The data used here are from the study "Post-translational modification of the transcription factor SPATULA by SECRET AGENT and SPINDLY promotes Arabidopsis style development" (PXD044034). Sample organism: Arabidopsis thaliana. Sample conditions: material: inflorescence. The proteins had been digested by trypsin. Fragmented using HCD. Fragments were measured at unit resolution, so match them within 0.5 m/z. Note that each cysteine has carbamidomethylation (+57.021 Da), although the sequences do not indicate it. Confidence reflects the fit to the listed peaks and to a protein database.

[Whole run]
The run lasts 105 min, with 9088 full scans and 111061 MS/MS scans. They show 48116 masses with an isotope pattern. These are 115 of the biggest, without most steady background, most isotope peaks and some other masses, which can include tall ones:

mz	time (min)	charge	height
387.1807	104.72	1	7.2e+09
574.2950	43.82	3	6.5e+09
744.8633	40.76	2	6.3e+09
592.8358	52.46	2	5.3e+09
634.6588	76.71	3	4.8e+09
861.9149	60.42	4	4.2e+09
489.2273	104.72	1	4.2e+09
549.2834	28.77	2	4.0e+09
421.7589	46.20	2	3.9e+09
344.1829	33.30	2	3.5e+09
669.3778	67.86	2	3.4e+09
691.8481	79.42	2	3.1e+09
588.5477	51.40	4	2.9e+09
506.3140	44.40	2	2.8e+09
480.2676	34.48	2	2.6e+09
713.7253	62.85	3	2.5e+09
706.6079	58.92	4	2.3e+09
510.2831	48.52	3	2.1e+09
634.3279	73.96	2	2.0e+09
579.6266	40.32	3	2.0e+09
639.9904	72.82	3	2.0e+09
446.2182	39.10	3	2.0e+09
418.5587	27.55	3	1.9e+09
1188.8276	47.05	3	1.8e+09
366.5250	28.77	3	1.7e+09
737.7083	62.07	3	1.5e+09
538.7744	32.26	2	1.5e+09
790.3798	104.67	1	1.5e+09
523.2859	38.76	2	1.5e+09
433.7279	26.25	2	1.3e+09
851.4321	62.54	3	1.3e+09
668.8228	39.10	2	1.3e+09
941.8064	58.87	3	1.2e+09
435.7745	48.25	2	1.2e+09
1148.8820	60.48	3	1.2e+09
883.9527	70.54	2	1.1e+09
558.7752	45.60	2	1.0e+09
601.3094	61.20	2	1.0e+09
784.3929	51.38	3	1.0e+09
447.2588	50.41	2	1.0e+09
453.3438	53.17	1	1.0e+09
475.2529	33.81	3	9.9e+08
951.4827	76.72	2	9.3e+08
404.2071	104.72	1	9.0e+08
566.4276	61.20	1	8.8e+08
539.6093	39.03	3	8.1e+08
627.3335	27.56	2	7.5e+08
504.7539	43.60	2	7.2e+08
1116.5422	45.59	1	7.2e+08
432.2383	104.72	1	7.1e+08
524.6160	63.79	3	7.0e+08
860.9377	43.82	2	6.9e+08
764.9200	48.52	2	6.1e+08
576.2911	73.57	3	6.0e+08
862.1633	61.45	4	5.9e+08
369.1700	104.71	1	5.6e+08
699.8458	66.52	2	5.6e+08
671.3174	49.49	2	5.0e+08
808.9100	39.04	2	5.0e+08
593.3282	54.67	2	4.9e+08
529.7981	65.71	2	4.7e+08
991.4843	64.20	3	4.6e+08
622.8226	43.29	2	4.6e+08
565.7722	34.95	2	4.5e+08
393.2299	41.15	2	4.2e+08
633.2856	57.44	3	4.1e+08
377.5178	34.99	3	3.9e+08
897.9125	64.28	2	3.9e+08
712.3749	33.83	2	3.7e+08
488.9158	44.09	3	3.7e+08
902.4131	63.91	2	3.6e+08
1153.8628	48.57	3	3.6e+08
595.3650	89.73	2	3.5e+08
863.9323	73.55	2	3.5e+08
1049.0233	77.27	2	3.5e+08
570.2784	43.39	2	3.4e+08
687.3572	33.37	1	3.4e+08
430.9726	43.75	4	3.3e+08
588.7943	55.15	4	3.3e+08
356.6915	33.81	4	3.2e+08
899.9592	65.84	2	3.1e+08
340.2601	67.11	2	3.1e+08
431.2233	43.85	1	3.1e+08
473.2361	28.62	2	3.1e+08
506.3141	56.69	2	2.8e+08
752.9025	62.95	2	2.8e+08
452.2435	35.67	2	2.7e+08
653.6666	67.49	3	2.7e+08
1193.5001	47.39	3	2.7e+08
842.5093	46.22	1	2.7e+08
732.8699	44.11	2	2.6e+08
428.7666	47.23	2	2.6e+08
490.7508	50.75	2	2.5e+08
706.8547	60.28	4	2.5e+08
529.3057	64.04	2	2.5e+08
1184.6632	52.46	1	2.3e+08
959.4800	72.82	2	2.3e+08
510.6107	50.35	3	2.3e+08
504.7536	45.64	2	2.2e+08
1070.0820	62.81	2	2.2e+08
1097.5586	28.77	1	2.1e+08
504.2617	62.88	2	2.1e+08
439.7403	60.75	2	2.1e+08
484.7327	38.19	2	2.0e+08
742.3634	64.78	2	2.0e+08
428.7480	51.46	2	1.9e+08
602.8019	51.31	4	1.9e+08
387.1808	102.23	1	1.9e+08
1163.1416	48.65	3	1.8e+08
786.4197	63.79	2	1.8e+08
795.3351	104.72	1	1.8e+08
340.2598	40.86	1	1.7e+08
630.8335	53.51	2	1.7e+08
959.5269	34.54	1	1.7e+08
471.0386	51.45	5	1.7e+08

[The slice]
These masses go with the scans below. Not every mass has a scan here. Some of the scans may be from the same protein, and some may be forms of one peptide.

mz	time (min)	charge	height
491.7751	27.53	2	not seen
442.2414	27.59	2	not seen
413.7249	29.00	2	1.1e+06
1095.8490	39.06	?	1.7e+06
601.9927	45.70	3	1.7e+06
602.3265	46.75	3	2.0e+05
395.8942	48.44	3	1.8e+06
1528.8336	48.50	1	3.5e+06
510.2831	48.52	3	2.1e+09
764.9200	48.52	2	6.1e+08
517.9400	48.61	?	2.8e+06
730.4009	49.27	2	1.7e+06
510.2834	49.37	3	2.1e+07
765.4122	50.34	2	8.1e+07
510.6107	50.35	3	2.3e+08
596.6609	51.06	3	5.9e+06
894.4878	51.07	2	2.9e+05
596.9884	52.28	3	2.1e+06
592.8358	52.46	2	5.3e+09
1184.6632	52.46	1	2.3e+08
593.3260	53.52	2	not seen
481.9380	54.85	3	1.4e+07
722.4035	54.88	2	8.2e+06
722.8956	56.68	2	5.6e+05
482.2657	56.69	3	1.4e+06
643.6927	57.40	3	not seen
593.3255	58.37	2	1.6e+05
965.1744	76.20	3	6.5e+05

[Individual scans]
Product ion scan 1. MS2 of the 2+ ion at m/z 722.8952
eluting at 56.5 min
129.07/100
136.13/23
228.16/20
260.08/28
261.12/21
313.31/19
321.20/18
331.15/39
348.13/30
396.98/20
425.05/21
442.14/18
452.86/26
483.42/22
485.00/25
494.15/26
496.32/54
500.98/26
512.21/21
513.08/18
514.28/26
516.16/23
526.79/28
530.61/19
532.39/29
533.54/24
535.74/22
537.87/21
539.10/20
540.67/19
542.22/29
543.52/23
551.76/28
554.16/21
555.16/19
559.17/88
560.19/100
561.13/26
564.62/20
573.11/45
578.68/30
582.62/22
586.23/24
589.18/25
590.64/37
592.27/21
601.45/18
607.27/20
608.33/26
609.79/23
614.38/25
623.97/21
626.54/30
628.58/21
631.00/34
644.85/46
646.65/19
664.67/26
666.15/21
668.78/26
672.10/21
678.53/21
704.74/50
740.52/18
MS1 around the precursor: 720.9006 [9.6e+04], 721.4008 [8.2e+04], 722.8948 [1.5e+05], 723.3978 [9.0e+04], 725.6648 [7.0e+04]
Interpreted peaks: y(2) (261.12); y(3) (348.13); y(5) (559.17); b(2) (260.08); b(3) (331.15); b(5) (573.11); y(1)-H2O (129.07); y(5)-NH3 (542.22)
Peptide: MKALQ(deam)SLIPNSNK 90%; MKALQSLIPN(deam)SNK 5%

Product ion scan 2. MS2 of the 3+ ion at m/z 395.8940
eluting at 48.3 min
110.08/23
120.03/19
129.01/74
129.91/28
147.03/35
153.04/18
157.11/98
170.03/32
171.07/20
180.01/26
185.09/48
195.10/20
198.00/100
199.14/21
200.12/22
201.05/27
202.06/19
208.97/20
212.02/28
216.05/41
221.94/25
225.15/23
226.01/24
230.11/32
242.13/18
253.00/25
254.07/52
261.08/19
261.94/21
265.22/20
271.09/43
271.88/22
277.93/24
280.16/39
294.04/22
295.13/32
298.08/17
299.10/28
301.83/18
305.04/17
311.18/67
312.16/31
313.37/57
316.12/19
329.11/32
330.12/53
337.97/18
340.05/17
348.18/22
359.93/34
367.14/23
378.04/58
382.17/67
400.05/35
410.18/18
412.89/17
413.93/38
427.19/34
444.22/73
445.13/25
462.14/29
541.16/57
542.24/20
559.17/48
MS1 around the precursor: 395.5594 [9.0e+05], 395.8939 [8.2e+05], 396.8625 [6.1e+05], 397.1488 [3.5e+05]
Interpreted peaks: y(1) (147.03); y(2) (261.08); y(3) (348.18); y(4) (462.14); y(5) (559.17); y(5)++ (280.16); b(2) (185.09); y(1)-H2O (129.01); b(3)-H2O (295.13); b(4)-H2O (382.17); a(2) (157.11)
Peptide: ALQSLIPNSNK with an M+1 precursor 99%

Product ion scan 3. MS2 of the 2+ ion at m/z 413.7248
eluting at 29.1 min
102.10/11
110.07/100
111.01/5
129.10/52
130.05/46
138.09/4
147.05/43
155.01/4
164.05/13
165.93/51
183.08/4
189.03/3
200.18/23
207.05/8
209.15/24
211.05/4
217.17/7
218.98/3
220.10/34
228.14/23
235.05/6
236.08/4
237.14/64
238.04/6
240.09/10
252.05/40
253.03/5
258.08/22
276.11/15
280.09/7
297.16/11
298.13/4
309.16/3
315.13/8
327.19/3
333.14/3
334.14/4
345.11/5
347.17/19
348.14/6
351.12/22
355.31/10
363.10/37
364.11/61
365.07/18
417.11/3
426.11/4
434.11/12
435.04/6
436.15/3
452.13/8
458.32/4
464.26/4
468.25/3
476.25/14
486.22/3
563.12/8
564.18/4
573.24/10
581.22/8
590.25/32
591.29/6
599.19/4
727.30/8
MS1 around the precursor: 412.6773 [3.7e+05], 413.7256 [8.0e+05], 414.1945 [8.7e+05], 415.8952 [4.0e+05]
Interpreted peaks: y(1) (147.05); y(2) (276.11); y(3) (363.10); y(4) (476.25); y(5) (590.25); y(6) (727.30); y(6)++ (364.11); b(2) (237.14); b(3) (351.12); b(4) (464.26); y(1)-H2O (129.10); y(2)-H2O (258.08); y(3)-H2O (345.11); y(5)-NH3 (573.24); y(6)-H2O++ (355.31); b(2)-H2O (218.98); b(3)-H2O (333.14); b(3)-NH3 (334.14); a(2) (209.15); imm H (110.07); y(5) M+1 (591.29)
Peptide: VHNLSEK 99%

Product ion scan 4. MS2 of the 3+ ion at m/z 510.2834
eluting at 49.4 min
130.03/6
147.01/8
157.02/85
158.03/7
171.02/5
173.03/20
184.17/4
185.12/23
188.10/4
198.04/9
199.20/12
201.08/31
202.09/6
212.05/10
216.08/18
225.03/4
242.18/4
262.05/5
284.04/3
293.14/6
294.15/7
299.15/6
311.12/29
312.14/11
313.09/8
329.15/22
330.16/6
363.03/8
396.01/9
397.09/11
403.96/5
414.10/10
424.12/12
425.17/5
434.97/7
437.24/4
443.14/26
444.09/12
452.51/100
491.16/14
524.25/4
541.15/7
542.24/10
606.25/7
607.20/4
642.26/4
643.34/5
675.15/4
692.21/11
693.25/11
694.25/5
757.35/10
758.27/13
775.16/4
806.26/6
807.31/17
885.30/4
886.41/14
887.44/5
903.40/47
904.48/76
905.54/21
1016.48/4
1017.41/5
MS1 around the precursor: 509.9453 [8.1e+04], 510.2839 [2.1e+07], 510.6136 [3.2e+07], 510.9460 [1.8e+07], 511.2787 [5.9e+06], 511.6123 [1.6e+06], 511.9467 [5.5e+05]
Interpreted peaks: y(1) (147.01); y(2) (262.05); y(3) (363.03); y(4) (491.16); y(6) (692.21); y(7) (806.26); y(8) (903.40); y(8)++ (452.51); y(9) (1016.48); b(2) (185.12); y(1)-NH3 (130.03); y(8)-NH3 (886.41); a(2) (157.02); y(8)-NH3 M+1 (887.44)
Peptide: ALQSLIPNSNKTDK 99%

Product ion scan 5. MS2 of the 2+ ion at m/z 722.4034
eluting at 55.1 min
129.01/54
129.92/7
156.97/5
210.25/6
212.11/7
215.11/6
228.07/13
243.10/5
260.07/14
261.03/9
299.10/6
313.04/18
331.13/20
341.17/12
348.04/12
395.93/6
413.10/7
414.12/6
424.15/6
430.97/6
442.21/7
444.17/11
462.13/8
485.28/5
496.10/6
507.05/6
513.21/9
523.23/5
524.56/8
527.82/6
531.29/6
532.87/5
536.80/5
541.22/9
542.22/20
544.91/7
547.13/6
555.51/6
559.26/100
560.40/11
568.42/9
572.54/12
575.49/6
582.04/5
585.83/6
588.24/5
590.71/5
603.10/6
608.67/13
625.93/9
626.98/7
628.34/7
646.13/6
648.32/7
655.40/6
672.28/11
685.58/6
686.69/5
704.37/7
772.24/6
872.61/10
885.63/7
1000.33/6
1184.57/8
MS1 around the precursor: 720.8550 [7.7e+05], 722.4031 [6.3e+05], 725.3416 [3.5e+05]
Against scan 1, this peptide measures about 0.98 Da lighter. Recurring here: scan 1's b(2), b(3), y(2), y(3) and y(5).
Interpreted peaks: y(2) (261.03); y(3) (348.04); y(4) (462.13); y(5) (559.26); y(6) (672.28); y(11) (1184.57); b(2) (260.07); b(3) (331.13); b(4) (444.17); b(7) (772.24); y(1)-H2O (129.01); y(5)-H2O (541.22); y(5)-NH3 (542.22); b(3)-H2O (313.04); y(5) M+1 (560.40)
Peptide: MKALQSLIPNSNK 99%

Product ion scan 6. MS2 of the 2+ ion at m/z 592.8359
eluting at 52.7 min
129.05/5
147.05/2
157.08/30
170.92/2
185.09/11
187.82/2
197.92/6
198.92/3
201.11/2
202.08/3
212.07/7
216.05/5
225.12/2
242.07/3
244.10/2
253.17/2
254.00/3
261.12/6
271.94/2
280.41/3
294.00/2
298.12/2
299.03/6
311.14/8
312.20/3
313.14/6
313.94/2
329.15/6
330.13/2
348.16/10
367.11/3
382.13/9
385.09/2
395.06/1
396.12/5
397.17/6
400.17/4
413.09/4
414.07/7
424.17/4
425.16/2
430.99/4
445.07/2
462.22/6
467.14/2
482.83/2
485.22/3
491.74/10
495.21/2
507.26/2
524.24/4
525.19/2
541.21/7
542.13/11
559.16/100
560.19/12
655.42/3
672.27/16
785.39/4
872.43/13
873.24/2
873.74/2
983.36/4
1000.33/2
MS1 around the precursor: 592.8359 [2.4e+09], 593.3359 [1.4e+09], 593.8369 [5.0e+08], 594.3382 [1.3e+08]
Relative to scan 5, the neutral mass is about 259.13 Da lighter. Recurring here: that scan's y(2), y(3), y(4), y(5) and y(6). Shifted by that mass: scan 5's b(4) to 185.09 (b(2) here).
Interpreted peaks: y(1) (147.05); y(2) (261.12); y(3) (348.16); y(4) (462.22); y(5) (559.16); y(6) (672.27); y(7) (785.39); y(8) (872.43); b(2) (185.09); b(3) (313.14); b(4) (400.17); y(1)-H2O (129.05); y(5)-H2O (541.21); y(5)-NH3 (542.13); y(9)-H2O++ (491.74); b(4)-H2O (382.13); b(5)-H2O (495.21); a(2) (157.08); a(5) (485.22); y(5) M+1 (560.19); y(8) M+1 (873.24)
Peptide: ALQSLIPNSNK 99%

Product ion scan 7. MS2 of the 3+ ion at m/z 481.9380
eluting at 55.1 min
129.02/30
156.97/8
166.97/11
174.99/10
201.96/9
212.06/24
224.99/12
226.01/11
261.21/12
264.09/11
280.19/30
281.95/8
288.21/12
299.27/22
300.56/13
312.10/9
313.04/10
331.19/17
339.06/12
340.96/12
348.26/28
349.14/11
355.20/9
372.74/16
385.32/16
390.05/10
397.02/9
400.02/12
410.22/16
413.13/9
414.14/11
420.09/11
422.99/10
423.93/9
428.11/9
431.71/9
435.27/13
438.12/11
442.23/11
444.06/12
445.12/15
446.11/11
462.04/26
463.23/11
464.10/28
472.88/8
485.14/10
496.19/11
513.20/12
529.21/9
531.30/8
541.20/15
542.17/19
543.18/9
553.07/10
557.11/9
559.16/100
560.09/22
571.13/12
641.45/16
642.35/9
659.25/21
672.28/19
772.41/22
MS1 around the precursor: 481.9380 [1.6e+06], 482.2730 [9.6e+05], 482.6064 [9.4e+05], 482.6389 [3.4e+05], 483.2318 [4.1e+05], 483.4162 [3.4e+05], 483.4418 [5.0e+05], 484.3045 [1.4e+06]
Same neutral mass as scan 5, at another charge and at about the same time. The peaks in common include scan 5's b(3), b(7), y(2), y(3), y(4), y(5) and y(6).
Interpreted peaks: y(2) (261.21); y(3) (348.26); y(4) (462.04); y(5) (559.16); y(5)++ (280.19); y(6) (672.28); b(3) (331.19); b(6) (659.25); b(7) (772.41); b(3)-H2O (313.04); b(4) or y(4)-H2O (444.06); y(5) M+1 (560.09)
Peptide: MKALQSLIPNSNK 99%

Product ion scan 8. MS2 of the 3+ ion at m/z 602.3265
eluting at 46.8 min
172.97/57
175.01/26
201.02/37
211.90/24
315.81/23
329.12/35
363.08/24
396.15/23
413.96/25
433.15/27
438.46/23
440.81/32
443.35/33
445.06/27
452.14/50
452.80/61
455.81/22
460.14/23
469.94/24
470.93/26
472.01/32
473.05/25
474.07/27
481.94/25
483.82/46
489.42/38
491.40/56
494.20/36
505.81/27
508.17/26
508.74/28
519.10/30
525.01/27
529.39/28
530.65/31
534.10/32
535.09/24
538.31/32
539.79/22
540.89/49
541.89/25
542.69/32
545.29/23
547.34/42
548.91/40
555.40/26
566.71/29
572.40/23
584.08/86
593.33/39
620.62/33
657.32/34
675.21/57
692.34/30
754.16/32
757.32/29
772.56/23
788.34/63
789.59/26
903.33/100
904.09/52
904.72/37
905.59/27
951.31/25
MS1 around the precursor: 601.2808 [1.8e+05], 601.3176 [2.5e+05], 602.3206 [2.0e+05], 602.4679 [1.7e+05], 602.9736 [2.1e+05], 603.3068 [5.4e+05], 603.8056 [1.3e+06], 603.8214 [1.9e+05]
Interpreted peaks: y(3) (363.08); y(6) (692.34); y(8) (903.33); y(8)++ (452.14); y(9)++ (508.74); b(4) (460.14); b(6) (675.21); b(7) (788.34); b(12)++ (657.32); y(4)-NH3 (474.07)
Peptide: M(ox)KALQSLIPNSNKTDK with an M+1 precursor 75%

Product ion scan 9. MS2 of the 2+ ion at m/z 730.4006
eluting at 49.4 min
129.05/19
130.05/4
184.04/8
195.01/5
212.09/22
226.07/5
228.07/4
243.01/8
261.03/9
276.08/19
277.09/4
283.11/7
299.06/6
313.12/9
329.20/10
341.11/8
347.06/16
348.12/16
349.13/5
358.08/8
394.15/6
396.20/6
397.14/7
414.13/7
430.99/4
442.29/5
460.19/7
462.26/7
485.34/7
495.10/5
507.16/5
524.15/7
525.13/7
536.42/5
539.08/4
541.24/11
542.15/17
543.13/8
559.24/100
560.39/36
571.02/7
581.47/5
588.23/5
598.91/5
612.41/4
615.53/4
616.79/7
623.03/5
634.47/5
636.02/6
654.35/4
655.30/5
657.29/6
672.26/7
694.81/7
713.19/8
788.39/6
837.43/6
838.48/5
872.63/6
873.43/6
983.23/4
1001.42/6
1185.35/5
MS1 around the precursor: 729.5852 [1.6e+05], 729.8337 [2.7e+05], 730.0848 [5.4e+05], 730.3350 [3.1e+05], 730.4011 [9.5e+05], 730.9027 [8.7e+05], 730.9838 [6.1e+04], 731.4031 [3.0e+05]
Compared with scan 5, the neutral mass is about 15.99 Da heavier. Recurring here: scan 5's y(2), y(3), y(4), y(5) and y(6). Moved by the same mass: scan 5's b(2) to 276.08, b(3) to 347.06, b(4) to 460.19, b(7) to 788.39.
Interpreted peaks: y(2) (261.03); y(3) (348.12); y(4) (462.26); y(5) (559.24); y(6) (672.26); b(2) (276.08); b(3) (347.06); b(4) (460.19); b(5) (588.23); b(7) (788.39); y(1)-H2O (129.05); y(2)-H2O (243.01); y(5)-H2O (541.24); y(5)-NH3 (542.15); y(6)-H2O (654.35); y(6)-NH3 (655.30); b(3)-H2O (329.20); a(8) (873.43); y(5) M+1 (560.39)
Peptide: M(ox)KALQSLIPNSNK 99%

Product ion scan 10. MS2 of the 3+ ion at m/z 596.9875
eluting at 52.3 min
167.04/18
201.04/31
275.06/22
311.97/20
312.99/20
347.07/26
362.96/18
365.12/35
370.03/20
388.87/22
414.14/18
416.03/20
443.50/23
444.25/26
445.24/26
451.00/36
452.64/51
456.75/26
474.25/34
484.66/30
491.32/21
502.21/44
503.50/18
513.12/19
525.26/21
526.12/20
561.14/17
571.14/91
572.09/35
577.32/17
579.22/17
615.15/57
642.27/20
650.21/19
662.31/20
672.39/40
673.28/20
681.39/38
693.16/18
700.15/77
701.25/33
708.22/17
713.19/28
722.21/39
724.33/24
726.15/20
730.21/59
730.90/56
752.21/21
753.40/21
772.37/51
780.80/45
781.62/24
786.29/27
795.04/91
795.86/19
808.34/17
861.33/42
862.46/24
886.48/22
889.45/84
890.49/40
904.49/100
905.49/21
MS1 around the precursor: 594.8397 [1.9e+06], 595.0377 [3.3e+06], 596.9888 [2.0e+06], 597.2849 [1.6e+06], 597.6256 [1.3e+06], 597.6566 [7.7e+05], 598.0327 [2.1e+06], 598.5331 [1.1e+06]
Compared with scan 4, this peptide measures about 260.11 Da heavier. Shared peaks include scan 4's y(3), y(4) and y(8)++.
Interpreted peaks: y(3) (362.96); y(4) (491.32); y(6) (693.16); y(8) (904.49); y(8)++ (452.64); y(13)++ (730.21); b(4) (444.25); b(7) (772.37); b(12)++ (650.21); b(6)-NH3 (642.27); y(8) M+1 (905.49)
Peptide: MKALQSLIPNSN(deam)KTDK 85%; MKALQSLIPN(deam)SNKTDK 15%

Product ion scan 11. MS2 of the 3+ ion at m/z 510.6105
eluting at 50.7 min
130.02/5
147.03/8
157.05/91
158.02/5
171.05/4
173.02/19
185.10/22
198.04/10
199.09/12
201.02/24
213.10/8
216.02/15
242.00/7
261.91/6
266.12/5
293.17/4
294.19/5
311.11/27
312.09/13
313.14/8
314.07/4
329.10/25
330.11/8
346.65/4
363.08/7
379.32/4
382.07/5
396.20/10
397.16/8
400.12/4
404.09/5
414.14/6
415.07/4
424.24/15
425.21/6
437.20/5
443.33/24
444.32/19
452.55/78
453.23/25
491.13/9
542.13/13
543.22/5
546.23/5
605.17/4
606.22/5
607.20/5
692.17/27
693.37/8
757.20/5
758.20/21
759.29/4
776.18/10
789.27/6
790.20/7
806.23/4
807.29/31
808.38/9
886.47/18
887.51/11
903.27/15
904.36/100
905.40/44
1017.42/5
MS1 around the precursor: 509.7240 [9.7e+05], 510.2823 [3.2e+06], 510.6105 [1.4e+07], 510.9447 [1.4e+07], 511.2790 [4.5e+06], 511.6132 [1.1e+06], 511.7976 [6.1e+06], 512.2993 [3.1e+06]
Relative to scan 4, this peptide measures about 0.98 Da heavier. Recurring here: that scan's b(2), y(1), y(3), y(4) and y(8)++.
Interpreted peaks: y(1) (147.03); y(3) (363.08); y(4) (491.13); y(5) (605.17); y(6)++ (346.65); y(7) (807.29); y(7)++ (404.09); y(8) (904.36); y(8)++ (452.55); y(9) (1017.42); b(2) (185.10); b(4) (400.12); y(1)-NH3 (130.02); b(4)-H2O (382.07); a(2) (157.05); y(6) or b(13)++ (692.17); y(7) M+1 (808.38); y(8) M+1 (905.40)
Peptide: ALQSLIPN(deam)SNKTDK 55%; ALQSLIPNSN(deam)KTDK 45%

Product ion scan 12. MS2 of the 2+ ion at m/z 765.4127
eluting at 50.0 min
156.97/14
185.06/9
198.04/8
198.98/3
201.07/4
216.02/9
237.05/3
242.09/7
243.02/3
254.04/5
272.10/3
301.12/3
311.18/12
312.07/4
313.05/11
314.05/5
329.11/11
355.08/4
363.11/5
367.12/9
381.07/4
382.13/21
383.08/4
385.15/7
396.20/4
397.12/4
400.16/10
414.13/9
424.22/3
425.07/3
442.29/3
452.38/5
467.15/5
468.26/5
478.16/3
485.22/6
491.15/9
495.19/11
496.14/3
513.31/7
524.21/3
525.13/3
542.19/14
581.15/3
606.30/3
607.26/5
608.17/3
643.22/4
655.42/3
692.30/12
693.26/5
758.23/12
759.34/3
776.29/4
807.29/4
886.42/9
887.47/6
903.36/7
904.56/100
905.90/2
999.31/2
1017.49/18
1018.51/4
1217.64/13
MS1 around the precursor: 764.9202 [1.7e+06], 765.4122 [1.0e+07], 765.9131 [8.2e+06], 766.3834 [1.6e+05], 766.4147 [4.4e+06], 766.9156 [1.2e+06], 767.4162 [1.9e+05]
Compared with scan 4, this peptide measures about 0.98 Da heavier. Shared peaks include that scan's b(2), y(3) and y(4).
Interpreted peaks: y(3) (363.11); y(4) (491.15); y(5) (606.30); y(6) (693.26); y(7) (807.29); y(8) (904.56); y(9) (1017.49); y(11) (1217.64); b(2) (185.06); b(3) (313.05); b(4) (400.16); b(5) (513.31); b(13)++ (692.30); y(8)-H2O (886.42); b(4)-H2O (382.13); b(5)-H2O (495.19); a(2) (156.97); a(5) (485.22); y(9) M+1 (1018.51)
Peptide: ALQSLIPNSN(deam)KTDK 95%

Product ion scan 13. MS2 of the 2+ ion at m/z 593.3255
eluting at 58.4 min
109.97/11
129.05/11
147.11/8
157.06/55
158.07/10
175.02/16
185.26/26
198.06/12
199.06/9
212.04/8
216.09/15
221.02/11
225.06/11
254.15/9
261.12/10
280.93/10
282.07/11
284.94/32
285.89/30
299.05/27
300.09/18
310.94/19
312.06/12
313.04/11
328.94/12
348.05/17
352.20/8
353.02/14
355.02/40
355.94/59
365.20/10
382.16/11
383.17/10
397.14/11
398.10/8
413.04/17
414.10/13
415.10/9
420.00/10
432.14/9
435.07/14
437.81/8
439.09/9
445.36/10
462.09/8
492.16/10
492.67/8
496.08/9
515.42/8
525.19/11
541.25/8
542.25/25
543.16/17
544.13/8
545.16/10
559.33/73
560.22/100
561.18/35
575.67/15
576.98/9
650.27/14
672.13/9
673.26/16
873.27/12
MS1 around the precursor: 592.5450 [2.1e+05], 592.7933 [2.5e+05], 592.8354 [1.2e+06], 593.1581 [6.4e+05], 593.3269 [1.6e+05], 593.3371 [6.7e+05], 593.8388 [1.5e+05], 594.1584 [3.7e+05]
Relative to scan 6, the neutral mass is about 0.98 Da heavier. Recurring here: scan 6's b(2), y(1), y(2) and y(3).
Interpreted peaks: y(1) (147.11); y(2) (261.12); y(3) (348.05); y(5) (560.22); y(6) (673.26); y(8) (873.27); b(2) (185.26); y(1)-H2O (129.05); y(5)-H2O (542.25); b(4)-H2O (382.16); a(2) (157.06); a(3) (284.94); y(5) M+1 (561.18)
Peptide: ALQSLIPN(deam)SNK 75%

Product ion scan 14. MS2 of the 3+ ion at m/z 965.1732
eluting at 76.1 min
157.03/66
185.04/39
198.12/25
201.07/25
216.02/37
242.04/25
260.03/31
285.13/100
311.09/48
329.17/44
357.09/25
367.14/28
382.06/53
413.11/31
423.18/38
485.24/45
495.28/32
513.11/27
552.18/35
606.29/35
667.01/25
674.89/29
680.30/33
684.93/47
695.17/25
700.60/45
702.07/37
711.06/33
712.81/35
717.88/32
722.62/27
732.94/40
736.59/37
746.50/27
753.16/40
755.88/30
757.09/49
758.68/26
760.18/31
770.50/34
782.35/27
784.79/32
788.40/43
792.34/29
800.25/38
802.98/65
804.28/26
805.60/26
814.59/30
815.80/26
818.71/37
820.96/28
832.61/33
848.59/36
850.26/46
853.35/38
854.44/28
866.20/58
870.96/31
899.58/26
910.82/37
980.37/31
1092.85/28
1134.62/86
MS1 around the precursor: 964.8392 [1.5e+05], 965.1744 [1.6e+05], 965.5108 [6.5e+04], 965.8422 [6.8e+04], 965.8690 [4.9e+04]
Interpreted peaks: y(2) (260.03); y(3) (423.18); y(4) (552.18); y(6) (736.59); y(8) (980.37); b(2) (185.04); b(5) (513.11); y(2)-H2O (242.04); y(14)-H2O++ (804.28); b(15)-H2O++ (782.35); a(2) (157.03); a(3) (285.13); y(13)++ or b(14)++ (755.88)
Peptide: ALQSLIPNSNKTDKASMLDEAIEYLK with an M+1 precursor 80%; ALQSLIPNSN(deam)KTDKASMLDEAIEYLK 5%

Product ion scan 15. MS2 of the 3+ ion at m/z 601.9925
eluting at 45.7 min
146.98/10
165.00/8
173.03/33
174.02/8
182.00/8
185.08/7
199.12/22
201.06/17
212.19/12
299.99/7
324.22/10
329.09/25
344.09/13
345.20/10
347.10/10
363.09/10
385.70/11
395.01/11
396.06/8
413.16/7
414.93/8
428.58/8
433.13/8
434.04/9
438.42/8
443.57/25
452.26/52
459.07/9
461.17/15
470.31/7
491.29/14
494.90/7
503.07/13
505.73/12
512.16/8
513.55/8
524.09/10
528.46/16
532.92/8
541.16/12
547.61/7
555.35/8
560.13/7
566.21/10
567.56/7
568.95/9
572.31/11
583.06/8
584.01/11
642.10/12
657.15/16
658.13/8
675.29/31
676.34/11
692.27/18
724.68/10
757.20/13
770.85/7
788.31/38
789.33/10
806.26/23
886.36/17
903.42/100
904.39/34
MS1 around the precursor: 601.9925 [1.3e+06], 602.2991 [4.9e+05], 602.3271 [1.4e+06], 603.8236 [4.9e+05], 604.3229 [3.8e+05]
Compared with scan 9, this peptide measures about 344.17 Da heavier. Shared peaks include that scan's b(3) and b(7). Moved by the same mass: that scan's y(3) to 692.27 (y(6) here), y(4) to 806.26 (y(7) here), y(5) to 903.42 (y(8) here).
Interpreted peaks: y(1) (146.98); y(3) (363.09); y(3)++ (182.00); y(4) (491.29); y(6) (692.27); y(7) (806.26); y(8) (903.42); y(8)++ (452.26); b(3) (347.10); b(6) (675.29); b(7) (788.31); y(8)-NH3 (886.36); b(3)-H2O (329.09); b(6) M+1 (676.34); y(8) M+1 (904.39)
Peptide: M(ox)KALQSLIPNSNKTDK 99%

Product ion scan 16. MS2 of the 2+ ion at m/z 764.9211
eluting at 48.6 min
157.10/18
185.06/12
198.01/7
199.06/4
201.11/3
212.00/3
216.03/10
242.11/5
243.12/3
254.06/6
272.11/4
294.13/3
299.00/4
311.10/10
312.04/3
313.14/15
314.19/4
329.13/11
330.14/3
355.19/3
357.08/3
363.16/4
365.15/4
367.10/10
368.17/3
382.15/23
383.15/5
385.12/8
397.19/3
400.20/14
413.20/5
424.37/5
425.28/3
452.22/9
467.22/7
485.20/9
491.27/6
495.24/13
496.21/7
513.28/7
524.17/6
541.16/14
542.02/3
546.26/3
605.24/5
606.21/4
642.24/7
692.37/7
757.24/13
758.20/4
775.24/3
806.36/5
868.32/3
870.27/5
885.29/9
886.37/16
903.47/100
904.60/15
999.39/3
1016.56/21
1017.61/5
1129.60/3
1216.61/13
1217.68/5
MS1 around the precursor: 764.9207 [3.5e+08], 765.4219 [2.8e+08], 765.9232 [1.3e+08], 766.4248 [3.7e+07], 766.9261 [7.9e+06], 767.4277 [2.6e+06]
The same neutral mass as scan 4, at another charge. Recurring here: scan 4's b(2), y(3), y(4), y(6), y(7), y(8), y(8)++ and y(9).
Interpreted peaks: y(3) (363.16); y(4) (491.27); y(5) (605.24); y(6) (692.37); y(7) (806.36); y(8) (903.47); y(8)++ (452.22); y(9) (1016.56); y(10) (1129.60); y(11) (1216.61); b(2) (185.06); b(3) (313.14); b(4) (400.20); b(5) (513.28); y(8)-NH3 (886.37); b(4)-H2O (382.15); b(5)-H2O (495.24); a(2) (157.10); a(5) (485.20); y(8) M+1 (904.60); y(9) M+1 (1017.61); y(11) M+1 (1217.68)
Peptide: ALQSLIPNSNKTDK 99%

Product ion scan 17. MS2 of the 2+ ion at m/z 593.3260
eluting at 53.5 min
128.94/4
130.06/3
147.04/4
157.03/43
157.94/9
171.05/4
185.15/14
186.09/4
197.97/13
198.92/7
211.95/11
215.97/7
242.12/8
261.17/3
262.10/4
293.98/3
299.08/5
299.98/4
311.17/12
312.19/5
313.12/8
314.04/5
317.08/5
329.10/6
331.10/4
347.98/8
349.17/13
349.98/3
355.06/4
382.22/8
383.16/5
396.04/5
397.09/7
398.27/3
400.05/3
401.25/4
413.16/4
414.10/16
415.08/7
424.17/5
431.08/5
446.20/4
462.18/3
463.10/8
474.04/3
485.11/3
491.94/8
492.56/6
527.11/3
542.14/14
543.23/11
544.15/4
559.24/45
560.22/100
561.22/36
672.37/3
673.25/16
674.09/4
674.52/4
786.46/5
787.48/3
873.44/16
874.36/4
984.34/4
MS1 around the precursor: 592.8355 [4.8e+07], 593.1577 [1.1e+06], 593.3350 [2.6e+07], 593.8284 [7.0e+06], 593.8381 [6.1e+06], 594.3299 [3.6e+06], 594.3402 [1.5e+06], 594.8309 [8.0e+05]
Against scan 6, this peptide measures about 0.98 Da heavier. Recurring here: scan 6's b(2), b(3) and y(1).
Interpreted peaks: y(1) (147.04); y(2) (262.10); y(3) (349.17); y(4) (463.10); y(5) (560.22); y(6) (673.25); y(7) (786.46); y(8) (873.44); b(2) (185.15); b(3) (313.12); y(3)-H2O (331.10); y(4)-NH3 (446.20); y(5)-H2O (542.14); b(4)-H2O (382.22); a(2) (157.03); y(5) M+1 (561.22); y(6) M+1 (674.09); y(8) M+1 (874.36)
Peptide: ALQSLIPNSN(deam)K 80%; ALQSLIPN(deam)SNK 15%

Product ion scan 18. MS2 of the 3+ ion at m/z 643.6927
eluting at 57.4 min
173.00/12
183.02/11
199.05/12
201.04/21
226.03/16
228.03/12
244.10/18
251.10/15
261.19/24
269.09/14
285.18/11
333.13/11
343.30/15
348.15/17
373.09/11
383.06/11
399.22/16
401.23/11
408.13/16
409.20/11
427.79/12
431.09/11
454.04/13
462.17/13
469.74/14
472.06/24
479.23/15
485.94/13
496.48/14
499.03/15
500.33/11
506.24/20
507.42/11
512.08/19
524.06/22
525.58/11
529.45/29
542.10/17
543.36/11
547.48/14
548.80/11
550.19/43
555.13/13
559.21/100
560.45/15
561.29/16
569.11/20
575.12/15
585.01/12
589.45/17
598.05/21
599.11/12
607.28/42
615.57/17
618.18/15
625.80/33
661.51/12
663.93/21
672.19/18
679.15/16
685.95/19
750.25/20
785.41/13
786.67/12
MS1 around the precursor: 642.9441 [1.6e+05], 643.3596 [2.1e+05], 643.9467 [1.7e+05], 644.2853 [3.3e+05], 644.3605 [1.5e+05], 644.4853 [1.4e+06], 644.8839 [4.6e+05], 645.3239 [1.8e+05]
Interpreted peaks: y(2) (261.19); y(3) (348.15); y(4) (462.17); y(5) (559.21); y(6) (672.19); y(7) (785.41); y(14)++ (786.67); b(2) (228.03)
Peptide: INEKMKALQSLIPNSNK with an M+1 precursor 98%

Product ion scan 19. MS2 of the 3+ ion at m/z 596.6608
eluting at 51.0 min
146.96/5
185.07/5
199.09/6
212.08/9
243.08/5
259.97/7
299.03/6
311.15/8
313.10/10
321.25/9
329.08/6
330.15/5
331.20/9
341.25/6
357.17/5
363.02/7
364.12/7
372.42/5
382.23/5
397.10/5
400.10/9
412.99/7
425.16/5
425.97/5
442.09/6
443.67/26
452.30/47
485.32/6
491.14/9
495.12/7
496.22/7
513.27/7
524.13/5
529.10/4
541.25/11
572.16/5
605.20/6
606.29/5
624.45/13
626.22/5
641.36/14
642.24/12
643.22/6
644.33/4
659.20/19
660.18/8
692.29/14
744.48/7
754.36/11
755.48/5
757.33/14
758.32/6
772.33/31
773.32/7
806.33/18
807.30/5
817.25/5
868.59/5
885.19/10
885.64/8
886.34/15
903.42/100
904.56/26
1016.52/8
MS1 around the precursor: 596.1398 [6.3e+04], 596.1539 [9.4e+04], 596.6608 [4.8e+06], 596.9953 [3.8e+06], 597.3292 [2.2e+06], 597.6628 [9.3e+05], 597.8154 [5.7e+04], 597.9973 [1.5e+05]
Relative to scan 10, the neutral mass is about 0.98 Da lighter. The peaks in common include that scan's b(7), y(3), y(4) and y(8)++.
Interpreted peaks: y(1) (146.96); y(3) (363.02); y(4) (491.14); y(5) (605.20); y(6) (692.29); y(7) (806.33); y(8) (903.42); y(8)++ (452.30); y(9) (1016.52); b(2) (259.97); b(3) (331.20); b(5) (572.16); b(6) (659.20); b(7) (772.33); b(8) (885.64); y(8)-NH3 (886.34); b(2)-NH3 (243.08); b(3)-H2O (313.10); b(6)-H2O (641.36); b(7)-H2O (754.36); b(6) M+1 (660.18); b(7)-H2O M+1 (755.48); b(7) M+1 (773.32); y(7) M+1 (807.30); y(8) M+1 (904.56)
Peptide: MKALQSLIPNSNKTDK 99%

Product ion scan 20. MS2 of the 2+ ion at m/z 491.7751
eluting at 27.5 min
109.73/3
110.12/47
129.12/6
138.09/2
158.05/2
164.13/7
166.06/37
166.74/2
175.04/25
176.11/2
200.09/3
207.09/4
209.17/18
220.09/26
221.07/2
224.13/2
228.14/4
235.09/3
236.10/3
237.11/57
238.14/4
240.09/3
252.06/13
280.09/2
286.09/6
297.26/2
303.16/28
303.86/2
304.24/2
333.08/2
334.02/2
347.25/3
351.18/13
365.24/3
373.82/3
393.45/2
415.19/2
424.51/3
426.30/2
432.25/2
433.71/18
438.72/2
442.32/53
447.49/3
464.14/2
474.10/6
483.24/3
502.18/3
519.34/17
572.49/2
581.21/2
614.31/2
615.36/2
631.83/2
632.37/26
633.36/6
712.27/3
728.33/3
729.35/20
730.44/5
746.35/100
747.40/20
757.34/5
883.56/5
Compared with scan 3, this peptide measures about 156.10 Da heavier. The peaks in common include that scan's b(2) and b(3). Moved by the same mass: scan 3's y(1) to 303.16 (y(2) here), y(2) to 432.25 (y(3) here), y(3) to 519.34 (y(4) here), y(4) to 632.37 (y(5) here), y(5) to 746.35 (y(6) here).
Interpreted peaks: y(1) (175.04); y(2) (303.16); y(3) (432.25); y(4) (519.34); y(5) (632.37); y(6) (746.35); y(6)++ (373.82); y(7) (883.56); y(7)++ (442.32); b(2) (237.11); b(3) (351.18); y(2)-NH3 (286.09); y(3)-NH3 (415.19); y(4)-NH3 (502.18); y(5)-NH3 (615.36); y(6)-H2O (728.33); y(6)-NH3 (729.35); b(2)-NH3 (220.09); b(3)-H2O (333.08); a(2) (209.17); y(7)-H2O++ or y(7)-NH3++ (433.71); imm H (110.12); y(5) M+1 (633.36); y(6)-NH3 M+1 (730.44); y(6) M+1 (747.40)
Peptide: VHNLSEKR 99%

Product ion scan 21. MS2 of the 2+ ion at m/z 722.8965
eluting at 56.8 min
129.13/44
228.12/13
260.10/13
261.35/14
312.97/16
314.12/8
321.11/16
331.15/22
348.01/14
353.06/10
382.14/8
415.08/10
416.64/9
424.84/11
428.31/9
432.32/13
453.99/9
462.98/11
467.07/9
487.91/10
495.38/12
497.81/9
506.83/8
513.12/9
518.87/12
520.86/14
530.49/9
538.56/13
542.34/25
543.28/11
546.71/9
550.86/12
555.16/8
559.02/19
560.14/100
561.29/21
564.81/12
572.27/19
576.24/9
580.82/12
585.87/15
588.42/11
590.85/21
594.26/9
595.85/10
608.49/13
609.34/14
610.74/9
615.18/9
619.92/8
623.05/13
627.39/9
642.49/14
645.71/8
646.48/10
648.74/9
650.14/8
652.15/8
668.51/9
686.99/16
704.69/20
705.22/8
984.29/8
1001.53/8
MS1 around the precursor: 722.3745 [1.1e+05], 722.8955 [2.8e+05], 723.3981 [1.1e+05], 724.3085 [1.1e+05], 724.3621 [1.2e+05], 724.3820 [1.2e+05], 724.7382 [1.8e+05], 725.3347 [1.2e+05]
The same precursor as scan 1 and at about the same time. A modification may sit on another residue here, which would move the fragments between the two sites. Shared peaks include that scan's b(2), b(3) and y(3).
Interpreted peaks: y(3) (348.01); y(5) (560.14); y(9) (1001.53); b(2) (260.10); b(3) (331.15); b(5) (572.27); y(1)-H2O (129.13); b(5)-NH3 (555.16); y(5) M+1 (561.29)
Peptide: MKALQSLIPN(deam)SNK 90%; MKALQSLIPNSN(deam)K 5%

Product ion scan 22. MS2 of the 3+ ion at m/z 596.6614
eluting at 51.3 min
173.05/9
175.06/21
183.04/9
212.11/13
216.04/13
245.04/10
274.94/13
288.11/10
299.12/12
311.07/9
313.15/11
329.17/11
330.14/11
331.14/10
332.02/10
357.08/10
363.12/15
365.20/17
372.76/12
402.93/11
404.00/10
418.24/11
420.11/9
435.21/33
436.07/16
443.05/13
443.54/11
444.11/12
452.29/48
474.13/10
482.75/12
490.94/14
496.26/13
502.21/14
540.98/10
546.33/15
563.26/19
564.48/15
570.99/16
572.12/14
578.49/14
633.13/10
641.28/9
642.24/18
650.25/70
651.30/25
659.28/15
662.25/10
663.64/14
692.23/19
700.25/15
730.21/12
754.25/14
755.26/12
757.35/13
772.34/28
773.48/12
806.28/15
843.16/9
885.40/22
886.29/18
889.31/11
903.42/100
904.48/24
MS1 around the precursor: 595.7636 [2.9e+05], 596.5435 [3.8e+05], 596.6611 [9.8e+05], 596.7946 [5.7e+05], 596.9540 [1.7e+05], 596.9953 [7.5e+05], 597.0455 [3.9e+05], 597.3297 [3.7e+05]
Same precursor as scan 19 and at about the same time. Shared peaks include that scan's b(6), b(7), b(8), y(3), y(6), y(7), y(8) and y(8)++.
Interpreted peaks: y(3) (363.12); y(6) (692.23); y(7) (806.28); y(8) (903.42); y(8)++ (452.29); b(6) (659.28); b(7) (772.34); b(8) (885.40); y(2)-NH3 (245.04); y(4)-NH3 (474.13); b(6)-H2O (641.28); b(6)-NH3 (642.24); b(7) M+1 (773.48); y(8) M+1 (904.48)
Peptide: MKALQSLIPNSNKTDK 99%

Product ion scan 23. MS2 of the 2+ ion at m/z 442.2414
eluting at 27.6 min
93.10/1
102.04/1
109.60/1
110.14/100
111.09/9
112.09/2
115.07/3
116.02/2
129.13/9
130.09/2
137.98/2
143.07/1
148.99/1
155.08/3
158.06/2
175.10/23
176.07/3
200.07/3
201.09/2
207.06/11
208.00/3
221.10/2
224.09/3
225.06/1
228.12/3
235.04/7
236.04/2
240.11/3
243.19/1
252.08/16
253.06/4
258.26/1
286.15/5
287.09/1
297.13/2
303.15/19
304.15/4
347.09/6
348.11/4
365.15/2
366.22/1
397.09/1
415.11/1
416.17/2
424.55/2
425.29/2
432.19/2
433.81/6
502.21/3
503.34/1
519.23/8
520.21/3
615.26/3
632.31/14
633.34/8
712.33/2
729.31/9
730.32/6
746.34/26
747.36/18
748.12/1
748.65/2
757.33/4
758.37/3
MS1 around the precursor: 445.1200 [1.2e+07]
Relative to scan 20, this peptide measures about 99.07 Da lighter. Recurring here: that scan's y(1), y(2), y(4), y(5) and y(6). Shifted by that mass: scan 20's b(3) to 252.08 (b(2) here).
Interpreted peaks: y(1) (175.10); y(2) (303.15); y(4) (519.23); y(5) (632.31); y(6) (746.34); b(2) (252.08); b(3) (365.15); y(1)-NH3 (158.06); y(2)-NH3 (286.15); y(4)-NH3 (502.21); y(5)-NH3 (615.26); y(6)-NH3 (729.31); b(2)-NH3 (235.04); b(3)-H2O (347.09); a(2) (224.09); y(4)-NH3 M+1 (503.34); y(4) M+1 (520.21); y(5) M+1 (633.34)
Peptide: HNLSEKR 99%

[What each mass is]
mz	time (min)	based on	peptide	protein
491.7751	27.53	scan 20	VHNLSEKR	SPT
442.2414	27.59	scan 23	HNLSEKR	SPT
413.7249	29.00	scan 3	VHNLSEK	SPT
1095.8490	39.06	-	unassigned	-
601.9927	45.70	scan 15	M(ox)KALQSLIPNSNKTDK	SPT
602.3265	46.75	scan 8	M(ox)KALQSLIPNSNKTDK with an M+1 precursor (uncertain)	SPT, if the peptide is right
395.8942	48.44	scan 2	ALQSLIPNSNK with an M+1 precursor	SPT
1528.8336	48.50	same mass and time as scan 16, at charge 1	ALQSLIPNSNKTDK	SPT
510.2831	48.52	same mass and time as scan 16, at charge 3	ALQSLIPNSNKTDK	SPT
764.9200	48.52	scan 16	ALQSLIPNSNKTDK	SPT
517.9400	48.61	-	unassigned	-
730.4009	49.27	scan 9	M(ox)KALQSLIPNSNK	SPT
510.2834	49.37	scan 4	ALQSLIPNSNKTDK	SPT
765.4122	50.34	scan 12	ALQSLIPNSN(deam)KTDK	SPT
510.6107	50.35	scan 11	ALQSLIPN(deam)SNKTDK (site uncertain)	SPT
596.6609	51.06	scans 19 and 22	MKALQSLIPNSNKTDK	SPT
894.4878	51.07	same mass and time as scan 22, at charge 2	MKALQSLIPNSNKTDK	SPT
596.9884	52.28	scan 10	MKALQSLIPNSN(deam)KTDK (site uncertain)	SPT
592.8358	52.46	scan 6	ALQSLIPNSNK	SPT
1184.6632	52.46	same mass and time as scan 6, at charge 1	ALQSLIPNSNK	SPT
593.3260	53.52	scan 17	ALQSLIPNSN(deam)K (site uncertain)	SPT
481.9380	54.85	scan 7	MKALQSLIPNSNK	SPT
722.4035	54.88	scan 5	MKALQSLIPNSNK	SPT
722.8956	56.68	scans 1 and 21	MKALQ(deam)SLIPNSNK (site uncertain)	SPT
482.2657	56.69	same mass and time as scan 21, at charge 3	MKALQSLIPN(deam)SNK (site uncertain)	SPT
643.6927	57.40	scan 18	INEKMKALQSLIPNSNK with an M+1 precursor	SPT
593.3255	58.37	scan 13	ALQSLIPN(deam)SNK (uncertain)	SPT, if the peptide is right
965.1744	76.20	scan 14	ALQSLIPNSNKTDKASMLDEAIEYLK with an M+1 precursor (uncertain)	SPT

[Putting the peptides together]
- Scans 1, 2, 3, 4, 5, 6, 7, 9, 10, 11, 12, 14, 15, 16, 17, 18, 19, 20, 21, 22 and 23: 9 peptides of Transcription factor SPATULA (SPT, Q9FUA4). These scans cover residues 201-208 and 213-244 of its 373 residues. Scans 8 and 13 may belong here too.